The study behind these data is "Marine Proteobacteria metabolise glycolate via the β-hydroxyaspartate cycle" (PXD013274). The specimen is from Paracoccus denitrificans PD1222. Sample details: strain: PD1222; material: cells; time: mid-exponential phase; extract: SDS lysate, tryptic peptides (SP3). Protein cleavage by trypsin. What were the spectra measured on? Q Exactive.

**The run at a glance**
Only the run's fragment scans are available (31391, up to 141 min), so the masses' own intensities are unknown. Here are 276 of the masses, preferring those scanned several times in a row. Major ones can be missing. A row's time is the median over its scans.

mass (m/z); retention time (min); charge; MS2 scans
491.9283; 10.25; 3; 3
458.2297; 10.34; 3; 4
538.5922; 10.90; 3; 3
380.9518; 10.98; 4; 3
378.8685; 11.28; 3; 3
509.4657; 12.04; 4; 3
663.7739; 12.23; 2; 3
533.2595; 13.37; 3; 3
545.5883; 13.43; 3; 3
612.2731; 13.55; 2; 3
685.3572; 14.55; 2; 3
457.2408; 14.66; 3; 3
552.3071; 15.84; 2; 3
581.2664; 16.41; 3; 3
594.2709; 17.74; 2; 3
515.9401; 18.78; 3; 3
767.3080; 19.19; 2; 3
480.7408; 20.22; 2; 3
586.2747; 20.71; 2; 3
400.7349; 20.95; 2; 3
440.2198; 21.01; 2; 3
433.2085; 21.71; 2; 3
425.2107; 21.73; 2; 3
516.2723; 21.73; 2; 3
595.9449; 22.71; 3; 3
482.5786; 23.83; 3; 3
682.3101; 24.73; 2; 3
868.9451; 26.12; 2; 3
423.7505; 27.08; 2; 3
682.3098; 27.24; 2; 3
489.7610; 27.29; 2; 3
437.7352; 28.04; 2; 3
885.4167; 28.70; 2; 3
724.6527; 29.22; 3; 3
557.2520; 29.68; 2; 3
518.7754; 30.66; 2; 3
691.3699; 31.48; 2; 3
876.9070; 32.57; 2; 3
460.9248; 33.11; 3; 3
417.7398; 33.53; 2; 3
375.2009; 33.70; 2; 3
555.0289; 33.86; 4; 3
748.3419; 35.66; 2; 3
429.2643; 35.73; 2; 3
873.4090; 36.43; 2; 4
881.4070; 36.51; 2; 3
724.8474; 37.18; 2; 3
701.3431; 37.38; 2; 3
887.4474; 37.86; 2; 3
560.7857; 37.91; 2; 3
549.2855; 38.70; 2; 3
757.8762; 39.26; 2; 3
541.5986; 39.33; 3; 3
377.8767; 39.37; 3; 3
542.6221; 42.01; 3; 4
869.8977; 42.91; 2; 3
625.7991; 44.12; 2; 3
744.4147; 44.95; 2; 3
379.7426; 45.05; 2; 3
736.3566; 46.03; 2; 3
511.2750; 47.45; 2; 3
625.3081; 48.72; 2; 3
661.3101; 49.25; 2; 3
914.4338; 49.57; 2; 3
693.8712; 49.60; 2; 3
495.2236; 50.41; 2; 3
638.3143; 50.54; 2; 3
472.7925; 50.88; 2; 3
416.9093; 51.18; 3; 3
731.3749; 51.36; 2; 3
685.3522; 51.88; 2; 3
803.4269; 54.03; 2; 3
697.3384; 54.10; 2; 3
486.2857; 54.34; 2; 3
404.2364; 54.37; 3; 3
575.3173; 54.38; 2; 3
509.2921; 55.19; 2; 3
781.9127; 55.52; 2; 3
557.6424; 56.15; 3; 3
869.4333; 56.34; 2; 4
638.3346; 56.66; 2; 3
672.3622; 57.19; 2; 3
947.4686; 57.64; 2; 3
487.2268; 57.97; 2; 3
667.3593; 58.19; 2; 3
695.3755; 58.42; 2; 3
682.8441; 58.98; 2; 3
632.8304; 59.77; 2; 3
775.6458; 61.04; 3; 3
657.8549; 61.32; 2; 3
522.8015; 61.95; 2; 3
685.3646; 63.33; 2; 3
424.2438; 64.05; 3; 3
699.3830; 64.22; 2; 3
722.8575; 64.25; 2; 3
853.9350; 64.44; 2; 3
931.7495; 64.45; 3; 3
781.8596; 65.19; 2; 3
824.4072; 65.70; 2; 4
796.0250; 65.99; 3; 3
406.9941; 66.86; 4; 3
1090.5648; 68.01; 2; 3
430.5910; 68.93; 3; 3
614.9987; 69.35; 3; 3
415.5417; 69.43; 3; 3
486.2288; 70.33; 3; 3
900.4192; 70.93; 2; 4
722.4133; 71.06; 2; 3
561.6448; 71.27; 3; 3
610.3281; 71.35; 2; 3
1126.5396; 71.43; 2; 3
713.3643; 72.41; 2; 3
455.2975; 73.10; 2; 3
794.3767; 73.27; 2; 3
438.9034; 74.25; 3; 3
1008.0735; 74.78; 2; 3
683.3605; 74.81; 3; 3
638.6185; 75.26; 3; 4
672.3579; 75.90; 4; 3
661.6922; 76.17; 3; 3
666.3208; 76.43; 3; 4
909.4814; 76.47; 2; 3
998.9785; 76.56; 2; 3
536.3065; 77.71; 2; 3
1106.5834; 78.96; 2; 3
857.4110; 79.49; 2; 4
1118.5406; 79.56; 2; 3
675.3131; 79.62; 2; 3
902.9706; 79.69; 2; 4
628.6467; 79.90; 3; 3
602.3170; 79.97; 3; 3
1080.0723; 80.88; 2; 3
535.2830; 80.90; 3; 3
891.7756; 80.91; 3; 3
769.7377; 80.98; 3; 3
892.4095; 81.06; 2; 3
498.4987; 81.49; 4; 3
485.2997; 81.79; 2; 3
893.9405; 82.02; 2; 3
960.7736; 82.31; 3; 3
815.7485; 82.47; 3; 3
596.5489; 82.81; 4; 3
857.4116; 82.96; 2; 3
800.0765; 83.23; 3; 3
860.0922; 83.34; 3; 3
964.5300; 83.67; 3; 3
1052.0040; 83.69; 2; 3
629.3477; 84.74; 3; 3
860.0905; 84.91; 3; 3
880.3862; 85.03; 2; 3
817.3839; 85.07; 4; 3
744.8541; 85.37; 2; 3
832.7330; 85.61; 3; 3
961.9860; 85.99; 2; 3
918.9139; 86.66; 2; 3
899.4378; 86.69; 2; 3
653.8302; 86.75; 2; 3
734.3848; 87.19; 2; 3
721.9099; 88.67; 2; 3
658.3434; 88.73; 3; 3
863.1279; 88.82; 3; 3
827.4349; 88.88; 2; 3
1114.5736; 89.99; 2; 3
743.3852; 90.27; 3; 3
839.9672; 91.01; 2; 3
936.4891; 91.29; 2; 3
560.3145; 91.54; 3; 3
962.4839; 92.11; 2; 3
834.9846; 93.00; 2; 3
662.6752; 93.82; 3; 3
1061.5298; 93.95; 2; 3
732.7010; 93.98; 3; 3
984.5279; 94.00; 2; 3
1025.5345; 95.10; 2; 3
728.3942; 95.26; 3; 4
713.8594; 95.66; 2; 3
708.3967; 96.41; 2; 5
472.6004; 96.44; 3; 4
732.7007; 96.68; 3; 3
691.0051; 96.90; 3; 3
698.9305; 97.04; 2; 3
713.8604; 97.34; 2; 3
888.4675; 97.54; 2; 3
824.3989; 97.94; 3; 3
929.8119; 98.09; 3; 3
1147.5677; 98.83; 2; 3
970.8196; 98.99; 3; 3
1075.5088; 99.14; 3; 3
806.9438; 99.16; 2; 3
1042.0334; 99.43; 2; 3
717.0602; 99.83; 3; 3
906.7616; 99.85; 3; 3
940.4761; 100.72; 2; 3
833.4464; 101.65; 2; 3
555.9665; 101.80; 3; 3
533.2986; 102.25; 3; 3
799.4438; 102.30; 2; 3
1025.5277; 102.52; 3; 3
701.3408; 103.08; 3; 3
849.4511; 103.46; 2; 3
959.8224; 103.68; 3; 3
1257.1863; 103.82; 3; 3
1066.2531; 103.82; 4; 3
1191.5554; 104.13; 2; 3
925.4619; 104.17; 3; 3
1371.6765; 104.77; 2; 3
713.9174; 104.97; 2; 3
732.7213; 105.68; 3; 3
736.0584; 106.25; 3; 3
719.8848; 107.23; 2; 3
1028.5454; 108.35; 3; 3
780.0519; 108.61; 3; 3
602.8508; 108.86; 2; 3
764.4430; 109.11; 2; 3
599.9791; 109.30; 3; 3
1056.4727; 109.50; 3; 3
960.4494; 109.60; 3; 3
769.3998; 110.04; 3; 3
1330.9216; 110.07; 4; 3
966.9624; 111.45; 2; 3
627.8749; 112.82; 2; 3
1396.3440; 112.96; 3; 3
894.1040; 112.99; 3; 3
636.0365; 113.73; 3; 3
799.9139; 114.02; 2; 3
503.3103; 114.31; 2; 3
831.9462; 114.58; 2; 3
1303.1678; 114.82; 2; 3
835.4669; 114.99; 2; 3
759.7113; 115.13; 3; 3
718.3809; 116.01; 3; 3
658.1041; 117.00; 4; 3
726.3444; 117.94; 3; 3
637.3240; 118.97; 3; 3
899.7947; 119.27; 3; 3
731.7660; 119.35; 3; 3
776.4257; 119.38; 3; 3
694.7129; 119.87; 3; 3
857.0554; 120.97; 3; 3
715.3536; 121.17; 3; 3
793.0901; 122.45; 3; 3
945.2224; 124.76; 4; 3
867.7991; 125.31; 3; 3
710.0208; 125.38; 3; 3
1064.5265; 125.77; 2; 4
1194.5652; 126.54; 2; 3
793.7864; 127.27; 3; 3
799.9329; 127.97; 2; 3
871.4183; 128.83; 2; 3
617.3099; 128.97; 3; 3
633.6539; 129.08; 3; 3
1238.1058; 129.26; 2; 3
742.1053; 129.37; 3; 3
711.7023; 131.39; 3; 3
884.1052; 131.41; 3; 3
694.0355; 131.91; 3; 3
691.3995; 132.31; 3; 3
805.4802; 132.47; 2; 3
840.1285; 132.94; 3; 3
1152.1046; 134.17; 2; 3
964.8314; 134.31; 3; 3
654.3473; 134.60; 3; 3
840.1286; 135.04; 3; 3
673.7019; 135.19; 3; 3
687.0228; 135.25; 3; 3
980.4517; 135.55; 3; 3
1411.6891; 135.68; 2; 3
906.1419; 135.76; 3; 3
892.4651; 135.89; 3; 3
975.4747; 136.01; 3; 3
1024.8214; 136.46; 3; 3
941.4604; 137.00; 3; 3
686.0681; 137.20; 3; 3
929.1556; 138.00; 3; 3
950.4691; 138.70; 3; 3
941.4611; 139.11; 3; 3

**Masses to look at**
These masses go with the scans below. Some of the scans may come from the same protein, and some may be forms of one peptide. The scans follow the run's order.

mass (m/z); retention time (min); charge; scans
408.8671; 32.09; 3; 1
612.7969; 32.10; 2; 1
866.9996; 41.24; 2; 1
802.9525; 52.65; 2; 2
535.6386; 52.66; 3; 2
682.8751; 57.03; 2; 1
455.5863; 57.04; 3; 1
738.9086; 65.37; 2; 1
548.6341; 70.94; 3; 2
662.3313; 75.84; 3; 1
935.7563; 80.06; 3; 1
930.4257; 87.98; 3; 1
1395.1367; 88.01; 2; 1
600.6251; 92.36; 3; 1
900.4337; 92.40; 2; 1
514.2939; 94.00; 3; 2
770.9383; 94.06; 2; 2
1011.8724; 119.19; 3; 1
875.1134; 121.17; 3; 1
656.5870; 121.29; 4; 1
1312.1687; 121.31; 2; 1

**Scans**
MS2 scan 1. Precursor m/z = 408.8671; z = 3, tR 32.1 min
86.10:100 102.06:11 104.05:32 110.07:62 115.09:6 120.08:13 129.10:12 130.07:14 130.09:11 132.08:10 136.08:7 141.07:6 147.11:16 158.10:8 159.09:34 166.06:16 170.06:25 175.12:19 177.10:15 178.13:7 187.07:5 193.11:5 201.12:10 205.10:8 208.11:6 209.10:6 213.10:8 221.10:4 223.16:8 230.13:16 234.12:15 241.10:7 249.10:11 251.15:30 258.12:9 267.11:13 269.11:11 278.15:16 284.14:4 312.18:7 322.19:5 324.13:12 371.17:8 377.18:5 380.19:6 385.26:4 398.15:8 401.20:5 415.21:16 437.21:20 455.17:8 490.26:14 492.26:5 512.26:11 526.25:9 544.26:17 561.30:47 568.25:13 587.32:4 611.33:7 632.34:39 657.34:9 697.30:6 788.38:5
Ions assigned: imm. L/I (86.10) | imm. E (102.06) | imm. M (104.05) | imm. H (110.07) | y1-H2O (129.10) | y1-NH3 (130.09) | y1 (147.11) | int AD (187.07) | y3²⁺ (208.11) | int HA (209.10) | a2 (223.16) | int EH-H2O (249.10) | b2 (251.15) | int EH (267.11) | int HM (269.11) | y2 (278.15) | b3 (322.19) | int HAD (324.13) | y9³⁺ (371.17) | int LEH (380.19) | int EHM (398.15) | y3 (415.21) | b4 (437.21) | int HADM (455.17) | y4-H2O (526.25) | y4 (544.26) | b5 (568.25) | y5 (657.34) | y6 (788.38)
Proposed peptides:
1. LHADMLEHMK	99%
Protein: Phosphoenolpyruvate carboxykinase (ATP) (pckA, A1B5Z2)
Likely co-fragmented peptide: WAALSDR, charge 2, m/z 409.71; its peaks: y1 (175.12) | b2 (258.12) | y3 (377.18) | y4 (490.26) | y5 (561.30) | y6 (632.34)

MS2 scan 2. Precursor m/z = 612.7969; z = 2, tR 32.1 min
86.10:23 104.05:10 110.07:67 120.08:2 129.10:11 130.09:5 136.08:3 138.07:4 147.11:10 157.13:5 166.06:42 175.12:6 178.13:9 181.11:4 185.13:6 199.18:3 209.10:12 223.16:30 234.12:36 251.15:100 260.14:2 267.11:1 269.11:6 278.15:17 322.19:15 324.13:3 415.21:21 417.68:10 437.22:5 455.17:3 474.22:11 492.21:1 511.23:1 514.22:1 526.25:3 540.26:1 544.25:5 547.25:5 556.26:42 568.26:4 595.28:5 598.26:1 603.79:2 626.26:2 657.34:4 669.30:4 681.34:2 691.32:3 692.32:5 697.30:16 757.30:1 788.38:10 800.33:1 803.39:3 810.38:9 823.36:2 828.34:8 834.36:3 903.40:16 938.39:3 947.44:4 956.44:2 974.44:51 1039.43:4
The same neutral mass as scan 1, at another charge and at about the same time. Recurring here: scan 1's b4, b5, y1, y2, y3, y4, y5 and y6.
Ions assigned: imm. L/I (86.10) | imm. M (104.05) | imm. H (110.07) | y1-H2O (129.10) | y1-NH3 (130.09) | y1 (147.11) | int HA-CO (181.11) | int HA (209.10) | a2 (223.16) | b2 (251.15) | y2-H2O (260.14) | int EH (267.11) | int HM (269.11) | y2 (278.15) | b3 (322.19) | int HAD (324.13) | y3 (415.21) | b4 (437.22) | int HADM (455.17) | b8²⁺ (474.22) | int MLEH (511.23) | y4-H2O (526.25) | a5 (540.26) | y4 (544.25) | y9-H2O²⁺ (547.25) | y9²⁺ (556.26) | b5 (568.26) | precursor-H2O²⁺ (603.79) | y5 (657.34) | b6 (681.34) | y6 (788.38) | b7 (810.38) | y7 (903.40) | b8 (947.44) | y8-H2O (956.44) | y8 (974.44)
Proposed peptides:
1. LHADMLEHMK	99%
Protein: Phosphoenolpyruvate carboxykinase (ATP) (pckA, A1B5Z2)

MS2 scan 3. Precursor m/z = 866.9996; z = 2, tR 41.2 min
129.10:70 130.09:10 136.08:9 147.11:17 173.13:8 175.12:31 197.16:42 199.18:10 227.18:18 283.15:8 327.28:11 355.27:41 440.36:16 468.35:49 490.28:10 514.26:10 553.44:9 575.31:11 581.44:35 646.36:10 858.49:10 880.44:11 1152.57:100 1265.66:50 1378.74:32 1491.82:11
Ions assigned: y1-H2O (129.10) | y1-NH3 (130.09) | imm. Y (136.08) | y1 (147.11) | int LI-CO (199.18) | int LI (227.18) | a3 (327.28) | b3 (355.27) | a4 (440.36) | b4 (468.35) | a5 (553.44) | y5 (575.31) | b5 (581.44) | y6 (646.36) | precursor-NH3²⁺ (858.49) | y8 (880.44) | y11 (1152.57) | y12 (1265.66) | y13 (1378.74) | y14 (1491.82)
Proposed peptides:
1. KLILIGNTAYAGENKK	99%
Protein: Phosphoenolpyruvate carboxykinase (ATP) (pckA, A1B5Z2)

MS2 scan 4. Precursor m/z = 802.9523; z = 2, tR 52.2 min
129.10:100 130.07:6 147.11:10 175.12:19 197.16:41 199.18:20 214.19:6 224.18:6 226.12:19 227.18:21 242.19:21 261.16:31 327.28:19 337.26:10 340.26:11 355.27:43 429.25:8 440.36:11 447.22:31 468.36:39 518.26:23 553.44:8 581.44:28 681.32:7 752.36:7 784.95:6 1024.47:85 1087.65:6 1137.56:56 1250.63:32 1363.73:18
Compared with scan 3, the neutral mass is about 128.09 Da lighter. The peaks in common include that scan's b3, b4, b5 and y1. Shifted by that mass: that scan's y5 to 447.22 (y4 here), y6 to 518.26 (y5 here), y8 to 752.36 (y7 here), y11 to 1024.47 (y10 here), y12 to 1137.56 (y11 here).
Ions assigned: y1-H2O (129.10) | y1 (147.11) | int LI-CO (199.18) | a2 (214.19) | b2-H2O (224.18) | int LI (227.18) | b2 (242.19) | y2 (261.16) | a3 (327.28) | b3-H2O (337.26) | int LIL (340.26) | b3 (355.27) | a4 (440.36) | y4 (447.22) | b4 (468.36) | y5 (518.26) | a5 (553.44) | b5 (581.44) | y6 (681.32) | y7 (752.36) | y10 (1024.47) | b10 (1087.65) | y11 (1137.56) | y12 (1250.63) | y13 (1363.73)
Proposed peptides:
1. KLILIGNTAYAGENK	99%
Protein: Phosphoenolpyruvate carboxykinase (ATP) (pckA, A1B5Z2)

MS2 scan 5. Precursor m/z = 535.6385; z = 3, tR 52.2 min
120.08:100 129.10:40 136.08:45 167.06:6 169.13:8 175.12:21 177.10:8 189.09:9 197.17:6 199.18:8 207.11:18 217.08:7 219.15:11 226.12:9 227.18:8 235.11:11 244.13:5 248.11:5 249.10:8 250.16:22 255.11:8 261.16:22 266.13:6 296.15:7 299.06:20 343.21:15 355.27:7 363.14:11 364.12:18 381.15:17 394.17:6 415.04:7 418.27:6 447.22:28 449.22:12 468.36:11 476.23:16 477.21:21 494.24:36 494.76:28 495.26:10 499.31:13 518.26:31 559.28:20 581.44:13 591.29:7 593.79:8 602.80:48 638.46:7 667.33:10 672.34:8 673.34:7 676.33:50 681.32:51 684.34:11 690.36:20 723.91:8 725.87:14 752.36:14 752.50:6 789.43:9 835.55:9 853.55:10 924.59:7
The same neutral mass as scan 4, at another charge and at about the same time. Recurring here: that scan's b3, b4, b5, y2, y4, y5, y6 and y7.
Ions assigned: y1-H2O (129.10) | imm. Y (136.08) | b3-H2O²⁺ (169.13) | y2-NH3 (244.13) | y2 (261.16) | b3 (355.27) | b8-H2O²⁺ (418.27) | y4 (447.22) | b4 (468.36) | y5 (518.26) | b5 (581.44) | b6 (638.46) | y6 (681.32) | y7 (752.36) | b7 (752.50) | b8-H2O (835.55) | b8 (853.55) | b9 (924.59)
Proposed peptides:
1. KLILIGNTAYAGENK	99%
Protein: Phosphoenolpyruvate carboxykinase (ATP) (pckA, A1B5Z2)
Likely co-fragmented peptide: QHDIPVVFSESTVSDRPAR, charge 4, m/z 535.78; its peaks: y1 (175.12) | b2 (266.13) | y3 (343.21) | b3 (381.15) | b4 (494.24) | y4 (499.31) | b5 (591.29) | b6 (690.36) | b7 (789.43)

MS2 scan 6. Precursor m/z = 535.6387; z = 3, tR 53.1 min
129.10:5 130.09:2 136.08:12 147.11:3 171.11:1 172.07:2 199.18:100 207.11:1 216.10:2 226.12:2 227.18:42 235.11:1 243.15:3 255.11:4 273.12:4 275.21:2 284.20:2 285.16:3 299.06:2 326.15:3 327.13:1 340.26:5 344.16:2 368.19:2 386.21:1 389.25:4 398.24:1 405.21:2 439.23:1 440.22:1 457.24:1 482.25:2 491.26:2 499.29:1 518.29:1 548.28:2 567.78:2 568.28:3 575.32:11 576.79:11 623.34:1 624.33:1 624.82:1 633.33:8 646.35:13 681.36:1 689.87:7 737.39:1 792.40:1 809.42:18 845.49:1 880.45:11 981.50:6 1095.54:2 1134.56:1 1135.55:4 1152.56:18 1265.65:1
Against scan 3, the neutral mass is about 128.09 Da lighter. Recurring here: scan 3's y1, y5, y6, y8, y11 and y12. Shifted by that mass: that scan's b3 to 227.18 (b2 here), b4 to 340.26 (b3 here).
Ions assigned: y1-H2O (129.10) | y1-NH3 (130.09) | imm. Y (136.08) | y1 (147.11) | int IG (171.11) | int GN (172.07) | a2 (199.18) | int AY-CO (207.11) | int NT (216.10) | b2 (227.18) | int AY (235.11) | int NK (243.15) | int GNT-H2O (255.11) | int GNT (273.12) | y2 (275.21) | int LIG (284.20) | int IGN (285.16) | b3 (340.26) | int GNTA (344.16) | int IGNT (386.21) | y3 (389.25) | int LIGN (398.24) | y7²⁺ (405.21) | y9-H2O²⁺ (482.25) | y9²⁺ (491.26) | y4 (518.29) | y10²⁺ (548.28) | y11-H2O²⁺ (567.78) | y11-NH3²⁺ (568.28) | y5 (575.32) | y11²⁺ (576.79) | y12-H2O²⁺ (624.33) | y12-NH3²⁺ (624.82) | y12²⁺ (633.33) | y6 (646.35) | y13-NH3²⁺ (681.36) | y13²⁺ (689.87) | y7 (809.42) | y8 (880.45) | y9 (981.50) | y10 (1095.54) | y11-H2O (1134.56) | y11-NH3 (1135.55) | y11 (1152.56) | y12 (1265.65)
Proposed peptides:
1. LILIGNTAYAGENKK	99%
Protein: Phosphoenolpyruvate carboxykinase (ATP) (pckA, A1B5Z2)

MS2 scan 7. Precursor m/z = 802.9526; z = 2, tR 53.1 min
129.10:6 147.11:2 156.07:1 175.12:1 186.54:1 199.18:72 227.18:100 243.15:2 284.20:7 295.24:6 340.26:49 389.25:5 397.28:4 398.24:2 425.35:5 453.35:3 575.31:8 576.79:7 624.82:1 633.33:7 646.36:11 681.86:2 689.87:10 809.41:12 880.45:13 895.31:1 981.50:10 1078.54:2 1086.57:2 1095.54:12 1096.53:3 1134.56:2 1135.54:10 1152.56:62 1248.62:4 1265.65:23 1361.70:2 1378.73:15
The same neutral mass as scan 6, in a different charge state and at about the same time. Shared peaks include that scan's y8, y9, y10, y11, y11²⁺, y12, y12²⁺ and y13²⁺.
Ions assigned: y1-H2O (129.10) | y1 (147.11) | a2 (199.18) | b2 (227.18) | int NK (243.15) | int LIG (284.20) | b3 (340.26) | y3 (389.25) | int ILIG (397.28) | int LIGN (398.24) | a4 (425.35) | b4 (453.35) | y5 (575.31) | y11²⁺ (576.79) | y12-NH3²⁺ (624.82) | y12²⁺ (633.33) | y6 (646.36) | y13²⁺ (689.87) | y7 (809.41) | y8 (880.45) | y9 (981.50) | y10 (1095.54) | y11-H2O (1134.56) | y11-NH3 (1135.54) | y11 (1152.56) | y12-NH3 (1248.62) | y12 (1265.65) | y13-NH3 (1361.70) | y13 (1378.73)
Proposed peptides:
1. LILIGNTAYAGENKK	99%
Protein: Phosphoenolpyruvate carboxykinase (ATP) (pckA, A1B5Z2)

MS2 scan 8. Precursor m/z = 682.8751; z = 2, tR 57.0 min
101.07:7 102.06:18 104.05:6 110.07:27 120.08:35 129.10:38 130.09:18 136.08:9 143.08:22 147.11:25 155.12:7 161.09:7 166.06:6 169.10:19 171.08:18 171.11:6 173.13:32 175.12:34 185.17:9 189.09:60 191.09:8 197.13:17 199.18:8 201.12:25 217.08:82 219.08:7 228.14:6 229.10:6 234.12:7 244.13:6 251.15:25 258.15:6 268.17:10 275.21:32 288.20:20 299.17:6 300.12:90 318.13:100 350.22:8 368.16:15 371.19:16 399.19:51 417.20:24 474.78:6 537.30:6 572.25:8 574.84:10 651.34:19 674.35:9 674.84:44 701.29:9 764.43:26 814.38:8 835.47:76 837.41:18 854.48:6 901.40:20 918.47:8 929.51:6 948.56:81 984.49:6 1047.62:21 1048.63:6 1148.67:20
Ions assigned: imm. E (102.06) | imm. F (120.08) | y1-H2O (129.10) | y1-NH3 (130.09) | y1 (147.11) | int TV-CO (173.13) | a2 (189.09) | int TV (201.12) | b2 (217.08) | int LN (228.14) | int DK (244.13) | y2 (275.21) | int ALN (299.17) | b3-H2O (300.12) | b3 (318.13) | b4-H2O (399.19) | b4 (417.20) | y8²⁺ (474.78) | y4 (537.30) | y10²⁺ (574.84) | y5 (651.34) | precursor-NH3²⁺ (674.35) | y6 (764.43) | y7 (835.47) | y8 (948.56) | y9 (1047.62) | y10 (1148.67)
Proposed peptides:
1. SETVIALNFDKK	99%
Protein: Phosphoenolpyruvate carboxykinase (ATP) (pckA, A1B5Z2)

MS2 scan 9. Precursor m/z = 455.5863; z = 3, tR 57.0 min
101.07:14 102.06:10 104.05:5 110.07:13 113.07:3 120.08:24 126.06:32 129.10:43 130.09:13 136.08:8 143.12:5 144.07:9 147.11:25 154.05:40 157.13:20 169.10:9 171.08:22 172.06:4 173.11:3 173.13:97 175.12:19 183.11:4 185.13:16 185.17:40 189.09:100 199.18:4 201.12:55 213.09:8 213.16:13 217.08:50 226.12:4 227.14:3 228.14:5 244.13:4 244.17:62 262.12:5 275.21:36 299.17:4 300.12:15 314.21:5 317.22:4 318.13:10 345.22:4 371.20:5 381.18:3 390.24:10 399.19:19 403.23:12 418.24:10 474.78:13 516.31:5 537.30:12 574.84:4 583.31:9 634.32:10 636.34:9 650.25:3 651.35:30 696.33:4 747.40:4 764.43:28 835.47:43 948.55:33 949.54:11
The same neutral mass as scan 8, at another charge and at about the same time. Recurring here: that scan's y2, y4, y5, y6, y7, y8, y8²⁺ and y10²⁺.
Ions assigned: imm. E (102.06) | imm. F (120.08) | y1-H2O (129.10) | y1-NH3 (130.09) | y1 (147.11) | int IA-CO (157.13) | int TV-CO (173.13) | int TV-H2O (183.11) | int IA (185.13) | int VI-CO (185.17) | a2 (189.09) | int TV (201.12) | int VI (213.16) | b2 (217.08) | int LN (228.14) | int DK (244.13) | int NF (262.12) | y2 (275.21) | int ALN (299.17) | b3-H2O (300.12) | int TVI (314.21) | b3 (318.13) | y3 (390.24) | b4-H2O (399.19) | y7²⁺ (418.24) | y8²⁺ (474.78) | y4 (537.30) | y10²⁺ (574.84) | b6-H2O (583.31) | y5-NH3 (634.32) | y5 (651.35) | y6-NH3 (747.40) | y6 (764.43) | y7 (835.47) | y8 (948.55)
Proposed peptides:
1. SETVIALNFDKK	99%
Protein: Phosphoenolpyruvate carboxykinase (ATP) (pckA, A1B5Z2)

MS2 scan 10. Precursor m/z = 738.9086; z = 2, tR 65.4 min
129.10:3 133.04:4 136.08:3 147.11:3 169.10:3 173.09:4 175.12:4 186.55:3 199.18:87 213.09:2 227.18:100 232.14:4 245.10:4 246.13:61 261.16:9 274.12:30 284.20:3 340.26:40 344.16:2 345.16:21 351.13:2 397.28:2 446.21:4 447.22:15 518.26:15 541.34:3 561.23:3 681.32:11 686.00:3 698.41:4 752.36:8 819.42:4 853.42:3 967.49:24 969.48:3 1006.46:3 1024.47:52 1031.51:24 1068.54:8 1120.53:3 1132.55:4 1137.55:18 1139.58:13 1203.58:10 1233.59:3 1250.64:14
Relative to scan 4, this peptide measures about 128.09 Da lighter. Shared peaks include scan 4's y2, y4, y5, y6, y7, y10, y11 and y12. Moved by the same mass: scan 4's b4 to 340.26 (b3 here).
Ions assigned: y1-H2O (129.10) | imm. Y (136.08) | y1 (147.11) | int TA (173.09) | a2 (199.18) | b2 (227.18) | y2 (261.16) | int LIG (284.20) | b3 (340.26) | int GNTA (344.16) | int ILIG (397.28) | y4 (447.22) | y5 (518.26) | y6 (681.32) | y7 (752.36) | y10-H2O (1006.46) | y10 (1024.47) | y11-NH3 (1120.53) | y11 (1137.55) | y12 (1250.64)
Proposed peptides:
1. LILIGNTAYAGENK	99%
Protein: Phosphoenolpyruvate carboxykinase (ATP) (pckA, A1B5Z2)
Likely co-fragmented peptide: C(cam)IATPDM(ox)MPLVGR, charge 2, m/z 738.85; its peaks: y1 (175.12) | y2 (232.14) | b2 (274.12) | b3 (345.16) | b4 (446.21) | y5 (541.34) | y7 (819.42) | y9 (1031.51) | y10 (1132.55)

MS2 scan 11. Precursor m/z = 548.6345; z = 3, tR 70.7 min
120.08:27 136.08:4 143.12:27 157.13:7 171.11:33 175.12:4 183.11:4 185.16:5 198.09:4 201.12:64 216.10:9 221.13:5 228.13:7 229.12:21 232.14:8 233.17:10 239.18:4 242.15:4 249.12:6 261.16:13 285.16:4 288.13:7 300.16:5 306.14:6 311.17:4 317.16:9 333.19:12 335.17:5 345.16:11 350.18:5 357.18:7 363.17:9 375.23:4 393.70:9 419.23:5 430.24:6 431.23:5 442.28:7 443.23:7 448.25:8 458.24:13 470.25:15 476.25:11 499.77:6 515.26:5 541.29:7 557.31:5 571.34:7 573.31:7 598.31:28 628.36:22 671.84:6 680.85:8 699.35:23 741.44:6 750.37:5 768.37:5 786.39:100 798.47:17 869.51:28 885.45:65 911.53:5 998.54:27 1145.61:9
Ions assigned: imm. F (120.08) | a2 (143.12) | b2 (171.11) | y1 (175.12) | int GGT-H2O (198.09) | int GGT (216.10) | int TF-CO (221.13) | int GLG (228.13) | y2 (232.14) | int FL-CO (233.17) | int TF (249.12) | int FL (261.16) | int GLGG (285.16) | int GTF-H2O (288.13) | int GTF (306.14) | y3 (333.19) | y7²⁺ (350.18) | int GGTF (363.17) | y8²⁺ (393.70) | int GTFL (419.23) | y9²⁺ (443.23) | y4 (470.25) | y10²⁺ (499.77) | y5 (541.29) | y11²⁺ (573.31) | y6 (598.31) | y14-H2O²⁺ (671.84) | y14²⁺ (680.85) | y7 (699.35) | y8-H2O (768.37) | y8 (786.39) | y9 (885.45) | y10 (998.54) | y11 (1145.61)
Proposed peptides:
1. LGLGGTFLVSTGAHTGR	99%
Protein: Phosphoenolpyruvate carboxykinase (ATP) (pckA, A1B5Z2)

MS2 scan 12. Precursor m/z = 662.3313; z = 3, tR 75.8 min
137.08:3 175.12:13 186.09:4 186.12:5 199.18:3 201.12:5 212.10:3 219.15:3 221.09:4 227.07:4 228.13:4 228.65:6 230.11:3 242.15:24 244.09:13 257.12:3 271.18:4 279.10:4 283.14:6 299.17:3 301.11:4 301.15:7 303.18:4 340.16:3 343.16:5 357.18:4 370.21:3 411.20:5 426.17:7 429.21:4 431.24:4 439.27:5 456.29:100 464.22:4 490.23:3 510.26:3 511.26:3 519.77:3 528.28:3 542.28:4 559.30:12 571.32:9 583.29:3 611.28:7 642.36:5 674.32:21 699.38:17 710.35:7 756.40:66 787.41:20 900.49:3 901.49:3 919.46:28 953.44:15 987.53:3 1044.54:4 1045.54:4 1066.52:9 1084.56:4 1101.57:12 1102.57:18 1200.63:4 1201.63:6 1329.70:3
Ions assigned: y1 (175.12) | int GGA (186.09) | b2 (186.12) | int YG (221.09) | int VQ (228.13) | y4²⁺ (228.65) | int QD (244.09) | y2-NH3 (271.18) | int DY (279.10) | b3-H2O (283.14) | int GGAD (301.11) | b3 (301.15) | int VQD (343.16) | int QDL (357.18) | b7-NH3²⁺ (411.20) | int DYF (426.17) | y4-NH3 (439.27) | y4 (456.29) | int FVQD (490.23) | y5 (571.32) | a5 (583.29) | b5 (611.28) | y6 (642.36) | y7 (699.38) | b6 (710.35) | y8 (756.40) | y9 (919.46) | b8 (953.44) | b9 (1066.52)
Proposed peptides:
1. GKDYFVQDLYGGADPALR	99%
Protein: Phosphoenolpyruvate carboxykinase (ATP) (pckA, A1B5Z2)
Likely co-fragmented peptide: GAIIGATAGAVGGSILDQQQR, charge 3, m/z 661.69; its peaks: b3 (242.15) | y2 (303.18) | y3 (431.24) | y4 (559.30) | y5 (674.32) | y6 (787.41) | y7 (900.49) | y9 (1044.54) | y10 (1101.57) | y11 (1200.63)

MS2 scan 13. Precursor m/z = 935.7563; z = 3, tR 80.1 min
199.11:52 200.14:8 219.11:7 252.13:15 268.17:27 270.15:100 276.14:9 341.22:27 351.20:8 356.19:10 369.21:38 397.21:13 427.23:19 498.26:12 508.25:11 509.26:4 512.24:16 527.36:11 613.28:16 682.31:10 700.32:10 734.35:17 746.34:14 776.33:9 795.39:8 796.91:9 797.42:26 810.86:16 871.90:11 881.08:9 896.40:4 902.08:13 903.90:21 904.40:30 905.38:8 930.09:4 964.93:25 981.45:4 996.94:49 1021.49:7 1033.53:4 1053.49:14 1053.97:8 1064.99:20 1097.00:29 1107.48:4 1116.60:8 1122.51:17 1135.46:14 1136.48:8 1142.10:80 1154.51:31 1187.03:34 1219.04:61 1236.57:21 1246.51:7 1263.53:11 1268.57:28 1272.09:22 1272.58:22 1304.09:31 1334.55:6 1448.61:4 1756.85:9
Ions assigned: b2 (199.11) | y3²⁺ (219.11) | b3-H2O (252.13) | int PAV (268.17) | b3 (270.15) | a4 (341.22) | b4-H2O (351.20) | b4 (369.21) | int PAVE (397.21) | b5 (498.26) | y4 (508.25) | int PAVED (512.24) | b6 (613.28) | b7-H2O (682.31) | b7 (700.32) | y6 (734.35) | y12²⁺ (746.34) | b8-H2O (795.39) | y13²⁺ (810.86) | y14-CH4SO²⁺ (871.90) | y22³⁺ (902.08) | y14²⁺ (903.90) | y14²⁺ 13C (904.40) | precursor-NH3³⁺ (930.09) | y15-CH4SO²⁺ (964.93) | y15²⁺ (996.94) | y16-CH4SO²⁺ (1021.49) | y16²⁺ (1053.49) | y17-CH4SO²⁺ (1064.99) | y17²⁺ (1097.00) | y9 (1107.48) | y18-CH4SO²⁺ (1122.51) | y18²⁺ (1154.51) | y19-CH4SO²⁺ (1187.03) | y19²⁺ (1219.04) | y20-CH4SO²⁺ (1236.57) | y20²⁺ (1268.57) | y21²⁺ (1304.09)
Proposed peptides:
1. TPAVEDSIWWENNRPM(ox)EPEAFDR	99%
Protein: Phosphoenolpyruvate carboxykinase (ATP) (pckA, A1B5Z2)
Likely co-fragmented peptide: AFGFNAQTEEYGDM(ox)FK, charge 2, m/z 935.90; its peaks: b3 (276.14) | y6 (776.33) | y9 (1135.46) | y12 (1448.61)

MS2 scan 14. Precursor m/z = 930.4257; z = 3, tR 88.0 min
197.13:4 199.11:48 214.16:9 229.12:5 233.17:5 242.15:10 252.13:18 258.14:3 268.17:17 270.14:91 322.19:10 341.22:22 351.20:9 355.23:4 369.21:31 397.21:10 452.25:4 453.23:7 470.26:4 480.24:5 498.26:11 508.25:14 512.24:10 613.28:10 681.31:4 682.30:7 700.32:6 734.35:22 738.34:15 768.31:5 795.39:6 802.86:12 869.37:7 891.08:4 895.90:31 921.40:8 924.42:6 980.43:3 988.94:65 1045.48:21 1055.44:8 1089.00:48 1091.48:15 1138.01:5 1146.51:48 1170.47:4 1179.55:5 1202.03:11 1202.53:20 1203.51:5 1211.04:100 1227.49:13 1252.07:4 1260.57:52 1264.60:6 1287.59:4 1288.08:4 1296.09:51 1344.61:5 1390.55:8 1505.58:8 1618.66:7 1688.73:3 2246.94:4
Against scan 13, this peptide measures about 15.99 Da lighter. Shared peaks include that scan's b2, b3, b4, b5, b6, b7, y4 and y6. Moved by the same mass, divided by the ion's charge: scan 13's y9 to 1091.48, y12²⁺ to 738.34, y13²⁺ to 802.86, y14²⁺ to 895.90, y15²⁺ to 988.94.
Ions assigned: b2 (199.11) | int VE (229.12) | a3 (242.15) | b3-H2O (252.13) | int PAV (268.17) | b3 (270.14) | a4 (341.22) | b4-H2O (351.20) | b4 (369.21) | int PAVE (397.21) | a5 (470.26) | b5-H2O (480.24) | b5 (498.26) | y4 (508.25) | int PAVED (512.24) | b6 (613.28) | y11²⁺ (681.31) | b7-H2O (682.30) | b7 (700.32) | y6 (734.35) | y12²⁺ (738.34) | b8-H2O (795.39) | y13²⁺ (802.86) | y14²⁺ (895.90) | precursor-H2O³⁺ (924.42) | y15-NH3²⁺ (980.43) | y15²⁺ (988.94) | y16²⁺ (1045.48) | y17²⁺ (1089.00) | y9 (1091.48) | y18-NH3²⁺ (1138.01) | y18²⁺ (1146.51) | y19-H2O²⁺ (1202.03) | y19-NH3²⁺ (1202.53) | y19²⁺ (1211.04) | y20²⁺ (1260.57) | y21²⁺ (1296.09) | y22²⁺ (1344.61)
Proposed peptides:
1. TPAVEDSIWWENNRPMEPEAFDR	99%
Protein: Phosphoenolpyruvate carboxykinase (ATP) (pckA, A1B5Z2)

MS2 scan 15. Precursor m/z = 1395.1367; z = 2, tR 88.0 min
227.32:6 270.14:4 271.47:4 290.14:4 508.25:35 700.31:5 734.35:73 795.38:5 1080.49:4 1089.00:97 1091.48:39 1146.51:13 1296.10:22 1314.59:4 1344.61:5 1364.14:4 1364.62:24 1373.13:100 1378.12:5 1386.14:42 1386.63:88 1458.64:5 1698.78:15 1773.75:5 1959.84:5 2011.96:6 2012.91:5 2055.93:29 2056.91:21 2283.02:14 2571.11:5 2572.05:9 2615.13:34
Same neutral mass as scan 14, at another charge and at about the same time. The peaks in common include scan 14's b7, y4, y6, y9, y17²⁺, y18²⁺, y21²⁺ and y22²⁺.
Ions assigned: b3 (270.14) | y2 (290.14) | y4 (508.25) | b7 (700.31) | y6 (734.35) | b8-H2O (795.38) | y17-NH3²⁺ (1080.49) | y17²⁺ (1089.00) | y9 (1091.48) | y18²⁺ (1146.51) | y21²⁺ (1296.10) | b11 (1314.59) | y22²⁺ (1344.61) | precursor-H2O²⁺ (1386.14) | precursor-NH3²⁺ (1386.63) | y12-NH3 (1458.64) | b14 (1698.78) | y14-NH3 (1773.75) | y15-NH3 (1959.84) | b17 (2055.93) | b22 (2615.13)
Proposed peptides:
1. TPAVEDSIWWENNRPMEPEAFDR	99%
Protein: Phosphoenolpyruvate carboxykinase (ATP) (pckA, A1B5Z2)

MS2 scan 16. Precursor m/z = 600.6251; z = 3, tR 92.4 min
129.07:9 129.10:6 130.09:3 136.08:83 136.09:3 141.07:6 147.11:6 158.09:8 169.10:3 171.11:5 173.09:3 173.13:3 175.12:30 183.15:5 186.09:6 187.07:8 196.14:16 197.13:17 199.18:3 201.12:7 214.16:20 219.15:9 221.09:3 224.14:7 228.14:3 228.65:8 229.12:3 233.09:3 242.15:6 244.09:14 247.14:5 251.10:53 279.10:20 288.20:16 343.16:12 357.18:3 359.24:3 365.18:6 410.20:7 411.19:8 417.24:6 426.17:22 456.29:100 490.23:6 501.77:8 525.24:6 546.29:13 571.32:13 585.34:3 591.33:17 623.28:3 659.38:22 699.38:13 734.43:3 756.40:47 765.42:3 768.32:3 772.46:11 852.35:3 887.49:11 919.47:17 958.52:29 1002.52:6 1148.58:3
Against scan 12, this peptide measures about 185.12 Da lighter. The peaks in common include that scan's y1, y4, y4²⁺, y5, y7, y8 and y9. Shifted by that mass: that scan's b5 to 426.17 (b3 here), b6 to 525.24 (b4 here), b8 to 768.32 (b6 here).
Ions assigned: int GA (129.07) | imm. Y (136.08) | y1-NH3 (158.09) | int PA (169.10) | y1 (175.12) | int GGA (186.09) | int AD (187.07) | int DL-CO (201.12) | int FV-CO (219.15) | int YG (221.09) | int VQ (228.14) | y4²⁺ (228.65) | int DL (229.12) | int QD (244.09) | int FV (247.14) | a2 (251.10) | b2 (279.10) | y2 (288.20) | int VQD (343.16) | int QDL (357.18) | y3 (359.24) | b3 (426.17) | y4 (456.29) | int FVQD (490.23) | b4 (525.24) | y5 (571.32) | y7 (699.38) | y8 (756.40) | b6 (768.32) | y9 (919.47)
Proposed peptides:
1. DYFVQDLYGGADPALR	99%
Protein: Phosphoenolpyruvate carboxykinase (ATP) (pckA, A1B5Z2)

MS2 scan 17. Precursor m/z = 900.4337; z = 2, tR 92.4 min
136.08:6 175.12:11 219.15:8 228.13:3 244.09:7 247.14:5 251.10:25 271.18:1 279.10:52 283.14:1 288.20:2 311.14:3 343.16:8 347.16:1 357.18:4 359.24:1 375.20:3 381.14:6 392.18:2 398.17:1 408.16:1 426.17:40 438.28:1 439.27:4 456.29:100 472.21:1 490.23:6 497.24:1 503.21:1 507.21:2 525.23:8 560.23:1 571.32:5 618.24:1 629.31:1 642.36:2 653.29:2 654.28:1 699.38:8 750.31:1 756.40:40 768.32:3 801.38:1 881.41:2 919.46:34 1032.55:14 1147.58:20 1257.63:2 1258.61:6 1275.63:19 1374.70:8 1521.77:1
Same neutral mass as scan 16, in a different charge state and at about the same time. Recurring here: scan 16's y1, y2, y3, y4, y5, y7, y8 and y9.
Ions assigned: imm. Y (136.08) | y1 (175.12) | int FV-CO (219.15) | int VQ (228.13) | int QD (244.09) | int FV (247.14) | a2 (251.10) | y2-NH3 (271.18) | b2 (279.10) | int YF-CO (283.14) | y2 (288.20) | int YF (311.14) | int VQD (343.16) | int QDL (357.18) | y3 (359.24) | int FVQ (375.20) | int DLY (392.18) | a3 (398.17) | b3-H2O (408.16) | b3 (426.17) | y4-H2O (438.28) | y4-NH3 (439.27) | y4 (456.29) | int FVQD (490.23) | a4 (497.24) | b4 (525.23) | y5 (571.32) | y12-H2O²⁺ (629.31) | y6 (642.36) | b5 (653.29) | y7 (699.38) | b6-H2O (750.31) | y8 (756.40) | b6 (768.32) | b7 (881.41) | y9 (919.46) | y10 (1032.55) | y11 (1147.58) | y12-H2O (1257.63) | y12-NH3 (1258.61) | y12 (1275.63) | y13 (1374.70) | y14 (1521.77)
Proposed peptides:
1. DYFVQDLYGGADPALR	99%
Protein: Phosphoenolpyruvate carboxykinase (ATP) (pckA, A1B5Z2)

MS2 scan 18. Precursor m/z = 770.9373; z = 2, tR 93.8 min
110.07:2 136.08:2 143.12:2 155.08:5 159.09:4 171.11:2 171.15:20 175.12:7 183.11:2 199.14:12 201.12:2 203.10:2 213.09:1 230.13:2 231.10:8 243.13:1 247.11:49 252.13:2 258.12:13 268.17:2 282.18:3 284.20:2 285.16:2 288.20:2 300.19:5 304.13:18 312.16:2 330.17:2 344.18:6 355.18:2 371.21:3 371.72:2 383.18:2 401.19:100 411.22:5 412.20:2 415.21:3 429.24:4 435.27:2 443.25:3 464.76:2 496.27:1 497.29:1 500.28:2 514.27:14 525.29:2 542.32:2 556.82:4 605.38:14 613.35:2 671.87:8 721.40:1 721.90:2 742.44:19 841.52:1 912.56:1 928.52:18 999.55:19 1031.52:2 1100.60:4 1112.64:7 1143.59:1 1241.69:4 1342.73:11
Ions assigned: imm. H (110.07) | int GL-CO (143.12) | imm. W (159.09) | int GL (171.11) | a2 (171.15) | y1 (175.12) | int VT-H2O (183.11) | b2 (199.14) | int VT (201.12) | int TE-CO (203.10) | int TE-H2O (213.09) | int AW-CO (230.13) | int TE (231.10) | int EL (243.13) | int AW (258.12) | b3-H2O (282.18) | y2 (288.20) | b3 (300.19) | int VTE-H2O (312.16) | int VTE (330.17) | int TEL (344.18) | int LAW (371.21) | y6²⁺ (371.72) | b4-H2O (411.22) | b4 (429.24) | y3 (435.27) | int VTEL (443.25) | y7²⁺ (464.76) | y8²⁺ (500.28) | b5 (542.32) | y9²⁺ (556.82) | y5 (605.38) | b6 (613.35) | y11²⁺ (671.87) | y12²⁺ (721.40) | y12²⁺ 13C (721.90) | y6 (742.44) | y7 (928.52) | y8 (999.55) | y9 (1112.64) | y10 (1241.69) | y11 (1342.73)
Proposed peptides:
1. VVTELAWHGLFIR	99%
Protein: Phosphoenolpyruvate carboxykinase (ATP) (pckA, A1B5Z2)

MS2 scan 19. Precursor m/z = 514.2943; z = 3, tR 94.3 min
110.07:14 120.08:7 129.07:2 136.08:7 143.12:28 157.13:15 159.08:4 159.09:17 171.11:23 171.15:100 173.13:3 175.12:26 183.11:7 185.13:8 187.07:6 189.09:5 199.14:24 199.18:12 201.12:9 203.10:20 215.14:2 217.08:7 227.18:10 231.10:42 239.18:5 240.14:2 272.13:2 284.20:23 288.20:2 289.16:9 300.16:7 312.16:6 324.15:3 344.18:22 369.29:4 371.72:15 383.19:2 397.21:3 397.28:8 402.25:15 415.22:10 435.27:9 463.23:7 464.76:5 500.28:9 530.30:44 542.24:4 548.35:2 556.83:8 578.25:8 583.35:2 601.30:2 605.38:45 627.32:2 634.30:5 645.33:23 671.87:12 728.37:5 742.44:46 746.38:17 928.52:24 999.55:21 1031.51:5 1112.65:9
The same neutral mass as scan 18, at another charge and at about the same time. Recurring here: scan 18's y6, y6²⁺, y7, y7²⁺, y8, y8²⁺, y9²⁺ and y11²⁺.
Ions assigned: imm. H (110.07) | imm. F (120.08) | int GL-CO (143.12) | int LA-CO (157.13) | imm. W (159.09) | int GL (171.11) | a2 (171.15) | int VT-CO (173.13) | y1 (175.12) | int VT-H2O (183.11) | int LA (185.13) | b2 (199.14) | int VT (201.12) | int TE-CO (203.10) | int TE (231.10) | y2 (288.20) | int WH (324.15) | int TEL (344.18) | y6²⁺ (371.72) | int TELA (415.22) | y3 (435.27) | y7²⁺ (464.76) | y8²⁺ (500.28) | y4 (548.35) | y9²⁺ (556.83) | y5 (605.38) | y11²⁺ (671.87) | y6 (742.44) | y7 (928.52) | y8 (999.55)
Proposed peptides:
1. VVTELAWHGLFIR	99%
Protein: Phosphoenolpyruvate carboxykinase (ATP) (pckA, A1B5Z2)

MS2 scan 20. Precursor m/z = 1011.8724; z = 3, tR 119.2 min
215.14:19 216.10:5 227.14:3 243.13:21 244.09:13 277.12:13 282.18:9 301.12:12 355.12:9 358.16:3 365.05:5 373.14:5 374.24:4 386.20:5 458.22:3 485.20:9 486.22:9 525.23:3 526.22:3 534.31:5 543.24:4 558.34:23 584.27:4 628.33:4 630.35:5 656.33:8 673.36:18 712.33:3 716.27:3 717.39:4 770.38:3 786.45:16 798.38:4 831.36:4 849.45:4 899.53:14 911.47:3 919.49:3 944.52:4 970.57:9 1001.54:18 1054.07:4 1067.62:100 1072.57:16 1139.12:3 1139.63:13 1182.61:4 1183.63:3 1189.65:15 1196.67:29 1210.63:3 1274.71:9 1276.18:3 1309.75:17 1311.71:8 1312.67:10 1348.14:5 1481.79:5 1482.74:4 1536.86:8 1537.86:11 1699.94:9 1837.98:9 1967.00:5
Ions assigned: a2 (215.14) | int DQ-CO (216.10) | b2 (243.13) | int DQ (244.09) | int PAL (282.18) | int DQG (301.12) | int EDQ-H2O (355.12) | b3 (358.16) | int EDQ (373.14) | b4 (486.22) | b5-H2O (525.23) | b5-NH3 (526.22) | y10²⁺ (534.31) | b5 (543.24) | y5 (558.34) | a6 (628.33) | b6 (656.33) | y6 (673.36) | y7 (786.45) | y8 (899.53) | b17²⁺ (919.49) | y9 (970.57) | y19²⁺ (1054.07) | y10 (1067.62) | y21²⁺ (1139.12) | y22²⁺ (1189.65) | y11 (1196.67) | y24²⁺ (1274.71) | y12 (1309.75) | y14 (1536.86) | y14 13C (1537.86) | y15 (1699.94) | b17 (1837.98) | b18 (1967.00)
Proposed peptides:
1. LEDQGITGLGNVHYNLLEPALIDAAIQR	99%
Protein: Phosphoenolpyruvate carboxykinase (ATP) (pckA, A1B5Z2)

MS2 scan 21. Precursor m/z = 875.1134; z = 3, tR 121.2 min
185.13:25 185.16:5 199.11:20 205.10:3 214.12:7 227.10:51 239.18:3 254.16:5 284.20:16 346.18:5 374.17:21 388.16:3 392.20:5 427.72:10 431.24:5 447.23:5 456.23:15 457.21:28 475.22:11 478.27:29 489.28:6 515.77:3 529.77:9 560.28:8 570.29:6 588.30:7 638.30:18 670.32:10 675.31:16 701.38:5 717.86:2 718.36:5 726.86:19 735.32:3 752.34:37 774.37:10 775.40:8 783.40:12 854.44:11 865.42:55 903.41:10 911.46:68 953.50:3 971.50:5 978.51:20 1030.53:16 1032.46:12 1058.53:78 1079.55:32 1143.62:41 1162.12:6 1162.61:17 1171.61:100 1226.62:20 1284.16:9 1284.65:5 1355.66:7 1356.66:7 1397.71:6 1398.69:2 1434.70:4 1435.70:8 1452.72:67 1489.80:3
Ions assigned: int LA (185.13) | int PE-CO (199.11) | int GF (205.10) | int PE (227.10) | b2 (254.16) | int PEF (374.17) | int INC(cam) (388.16) | b7²⁺ (392.20) | b8²⁺ (427.72) | b9-H2O²⁺ (447.23) | b9²⁺ (456.23) | int PEFT (475.22) | y4 (478.27) | b10²⁺ (529.77) | int PEFTI (588.30) | y5 (638.30) | b6 (670.32) | int PEFTII (701.38) | y12-H2O²⁺ (717.86) | y12²⁺ (726.86) | y6-NH3 (735.32) | y6 (752.34) | b7 (783.40) | b8 (854.44) | y7 (865.42) | b9 (911.46) | y8 (978.51) | a10 (1030.53) | b10 (1058.53) | y9 (1079.55) | a11 (1143.62) | b11 (1171.61) | y10 (1226.62) | y11 (1355.66) | y11 13C (1356.66) | b13 (1397.71) | y12-H2O (1434.70) | y12-NH3 (1435.70) | y12 (1452.72)
Proposed peptides:
1. RPEASELAGFLPEFTIINC(cam)PSFK	99%
Protein: Phosphoenolpyruvate carboxykinase (ATP) (pckA, A1B5Z2)

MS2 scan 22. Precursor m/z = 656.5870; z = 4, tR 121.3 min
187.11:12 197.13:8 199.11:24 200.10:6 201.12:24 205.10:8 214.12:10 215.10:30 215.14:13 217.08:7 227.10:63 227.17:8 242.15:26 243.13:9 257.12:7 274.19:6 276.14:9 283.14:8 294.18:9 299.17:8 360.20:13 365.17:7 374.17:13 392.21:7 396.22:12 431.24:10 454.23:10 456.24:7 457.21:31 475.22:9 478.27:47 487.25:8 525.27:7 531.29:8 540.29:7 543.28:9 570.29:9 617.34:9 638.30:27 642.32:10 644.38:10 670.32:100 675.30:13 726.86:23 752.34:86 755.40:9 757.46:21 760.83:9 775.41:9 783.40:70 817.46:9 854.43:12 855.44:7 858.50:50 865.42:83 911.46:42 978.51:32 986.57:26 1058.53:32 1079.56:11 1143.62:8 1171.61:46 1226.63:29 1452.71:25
Same neutral mass as scan 21, at another charge and at about the same time. Recurring here: scan 21's y5, y6, y7, y8, y9, y10, y12 and y12²⁺.
Ions assigned: int TI-H2O (197.13) | int PE-CO (199.11) | int GF (205.10) | int TI (215.14) | int SE (217.08) | int PE (227.10) | int II (227.17) | int LAG (242.15) | int EL (243.13) | int AGF (276.14) | y2 (294.18) | int PEF (374.17) | b7²⁺ (392.21) | b9²⁺ (456.24) | int PEFT (475.22) | y4 (478.27) | y9²⁺ (540.29) | y5 (638.30) | a6 (642.32) | b6 (670.32) | y12²⁺ (726.86) | y6 (752.34) | b7 (783.40) | b8 (854.43) | y7 (865.42) | b9 (911.46) | y8 (978.51) | b10 (1058.53) | y9 (1079.56) | a11 (1143.62) | b11 (1171.61) | y10 (1226.63) | y12 (1452.71)
Proposed peptides:
1. RPEASELAGFLPEFTIINC(cam)PSFK	99%
Protein: Phosphoenolpyruvate carboxykinase (ATP) (pckA, A1B5Z2)

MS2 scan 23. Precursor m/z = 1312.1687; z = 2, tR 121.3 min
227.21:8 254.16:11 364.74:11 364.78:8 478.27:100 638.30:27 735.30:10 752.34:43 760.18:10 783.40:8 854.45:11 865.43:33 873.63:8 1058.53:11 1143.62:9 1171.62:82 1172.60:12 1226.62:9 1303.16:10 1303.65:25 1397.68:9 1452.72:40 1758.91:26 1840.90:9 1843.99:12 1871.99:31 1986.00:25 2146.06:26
The same neutral mass as scan 22, at another charge and at about the same time. The peaks in common include scan 22's b10, b11, y4, y5, y6, y7, y10 and y12.
Ions assigned: b2 (254.16) | y4 (478.27) | y5 (638.30) | y6-NH3 (735.30) | y6 (752.34) | b7 (783.40) | b8 (854.45) | y7 (865.43) | b10 (1058.53) | a11 (1143.62) | b11 (1171.62) | y10 (1226.62) | precursor-H2O²⁺ (1303.16) | precursor-NH3²⁺ (1303.65) | b13 (1397.68) | y12 (1452.72) | b16 (1758.91) | y16 (1840.90) | a17 (1843.99) | b17 (1871.99) | b18 (1986.00) | b19 (2146.06)
Proposed peptides:
1. RPEASELAGFLPEFTIINC(cam)PSFK	90%
Protein: Phosphoenolpyruvate carboxykinase (ATP) (pckA, A1B5Z2)

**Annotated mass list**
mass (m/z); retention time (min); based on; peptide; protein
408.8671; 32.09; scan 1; LHADMLEHMK; pckA
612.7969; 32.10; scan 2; LHADMLEHMK; pckA
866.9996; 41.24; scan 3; KLILIGNTAYAGENKK; pckA
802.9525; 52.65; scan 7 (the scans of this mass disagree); LILIGNTAYAGENKK; pckA
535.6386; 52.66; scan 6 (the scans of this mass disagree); LILIGNTAYAGENKK; pckA
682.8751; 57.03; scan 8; SETVIALNFDKK; pckA
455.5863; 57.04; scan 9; SETVIALNFDKK; pckA
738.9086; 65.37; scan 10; LILIGNTAYAGENK; pckA
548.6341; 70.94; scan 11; LGLGGTFLVSTGAHTGR; pckA
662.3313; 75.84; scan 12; GKDYFVQDLYGGADPALR; pckA
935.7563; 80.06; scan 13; TPAVEDSIWWENNRPM(ox)EPEAFDR; pckA
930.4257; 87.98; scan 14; TPAVEDSIWWENNRPMEPEAFDR; pckA
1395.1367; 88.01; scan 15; TPAVEDSIWWENNRPMEPEAFDR; pckA
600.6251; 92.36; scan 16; DYFVQDLYGGADPALR; pckA
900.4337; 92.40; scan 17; DYFVQDLYGGADPALR; pckA
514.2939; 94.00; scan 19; VVTELAWHGLFIR; pckA
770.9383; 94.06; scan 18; VVTELAWHGLFIR; pckA
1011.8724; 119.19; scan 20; LEDQGITGLGNVHYNLLEPALIDAAIQR; pckA
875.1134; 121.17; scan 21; RPEASELAGFLPEFTIINC(cam)PSFK; pckA
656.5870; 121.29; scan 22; RPEASELAGFLPEFTIINC(cam)PSFK; pckA
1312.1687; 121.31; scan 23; RPEASELAGFLPEFTIINC(cam)PSFK; pckA

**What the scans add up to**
- Scans 1, 2, 3, 4, 5, 6, 7, 8, 9, 10, 11, 12, 13, 14, 15, 16, 17, 18, 19, 20, 21, 22 and 23: 13 peptides of Phosphoenolpyruvate carboxykinase (ATP) (pckA, A1B5Z2). These scans cover residues 12-39, 44-60, 70-120, 125-137, 142-164 and 174-200 of its 532 residues.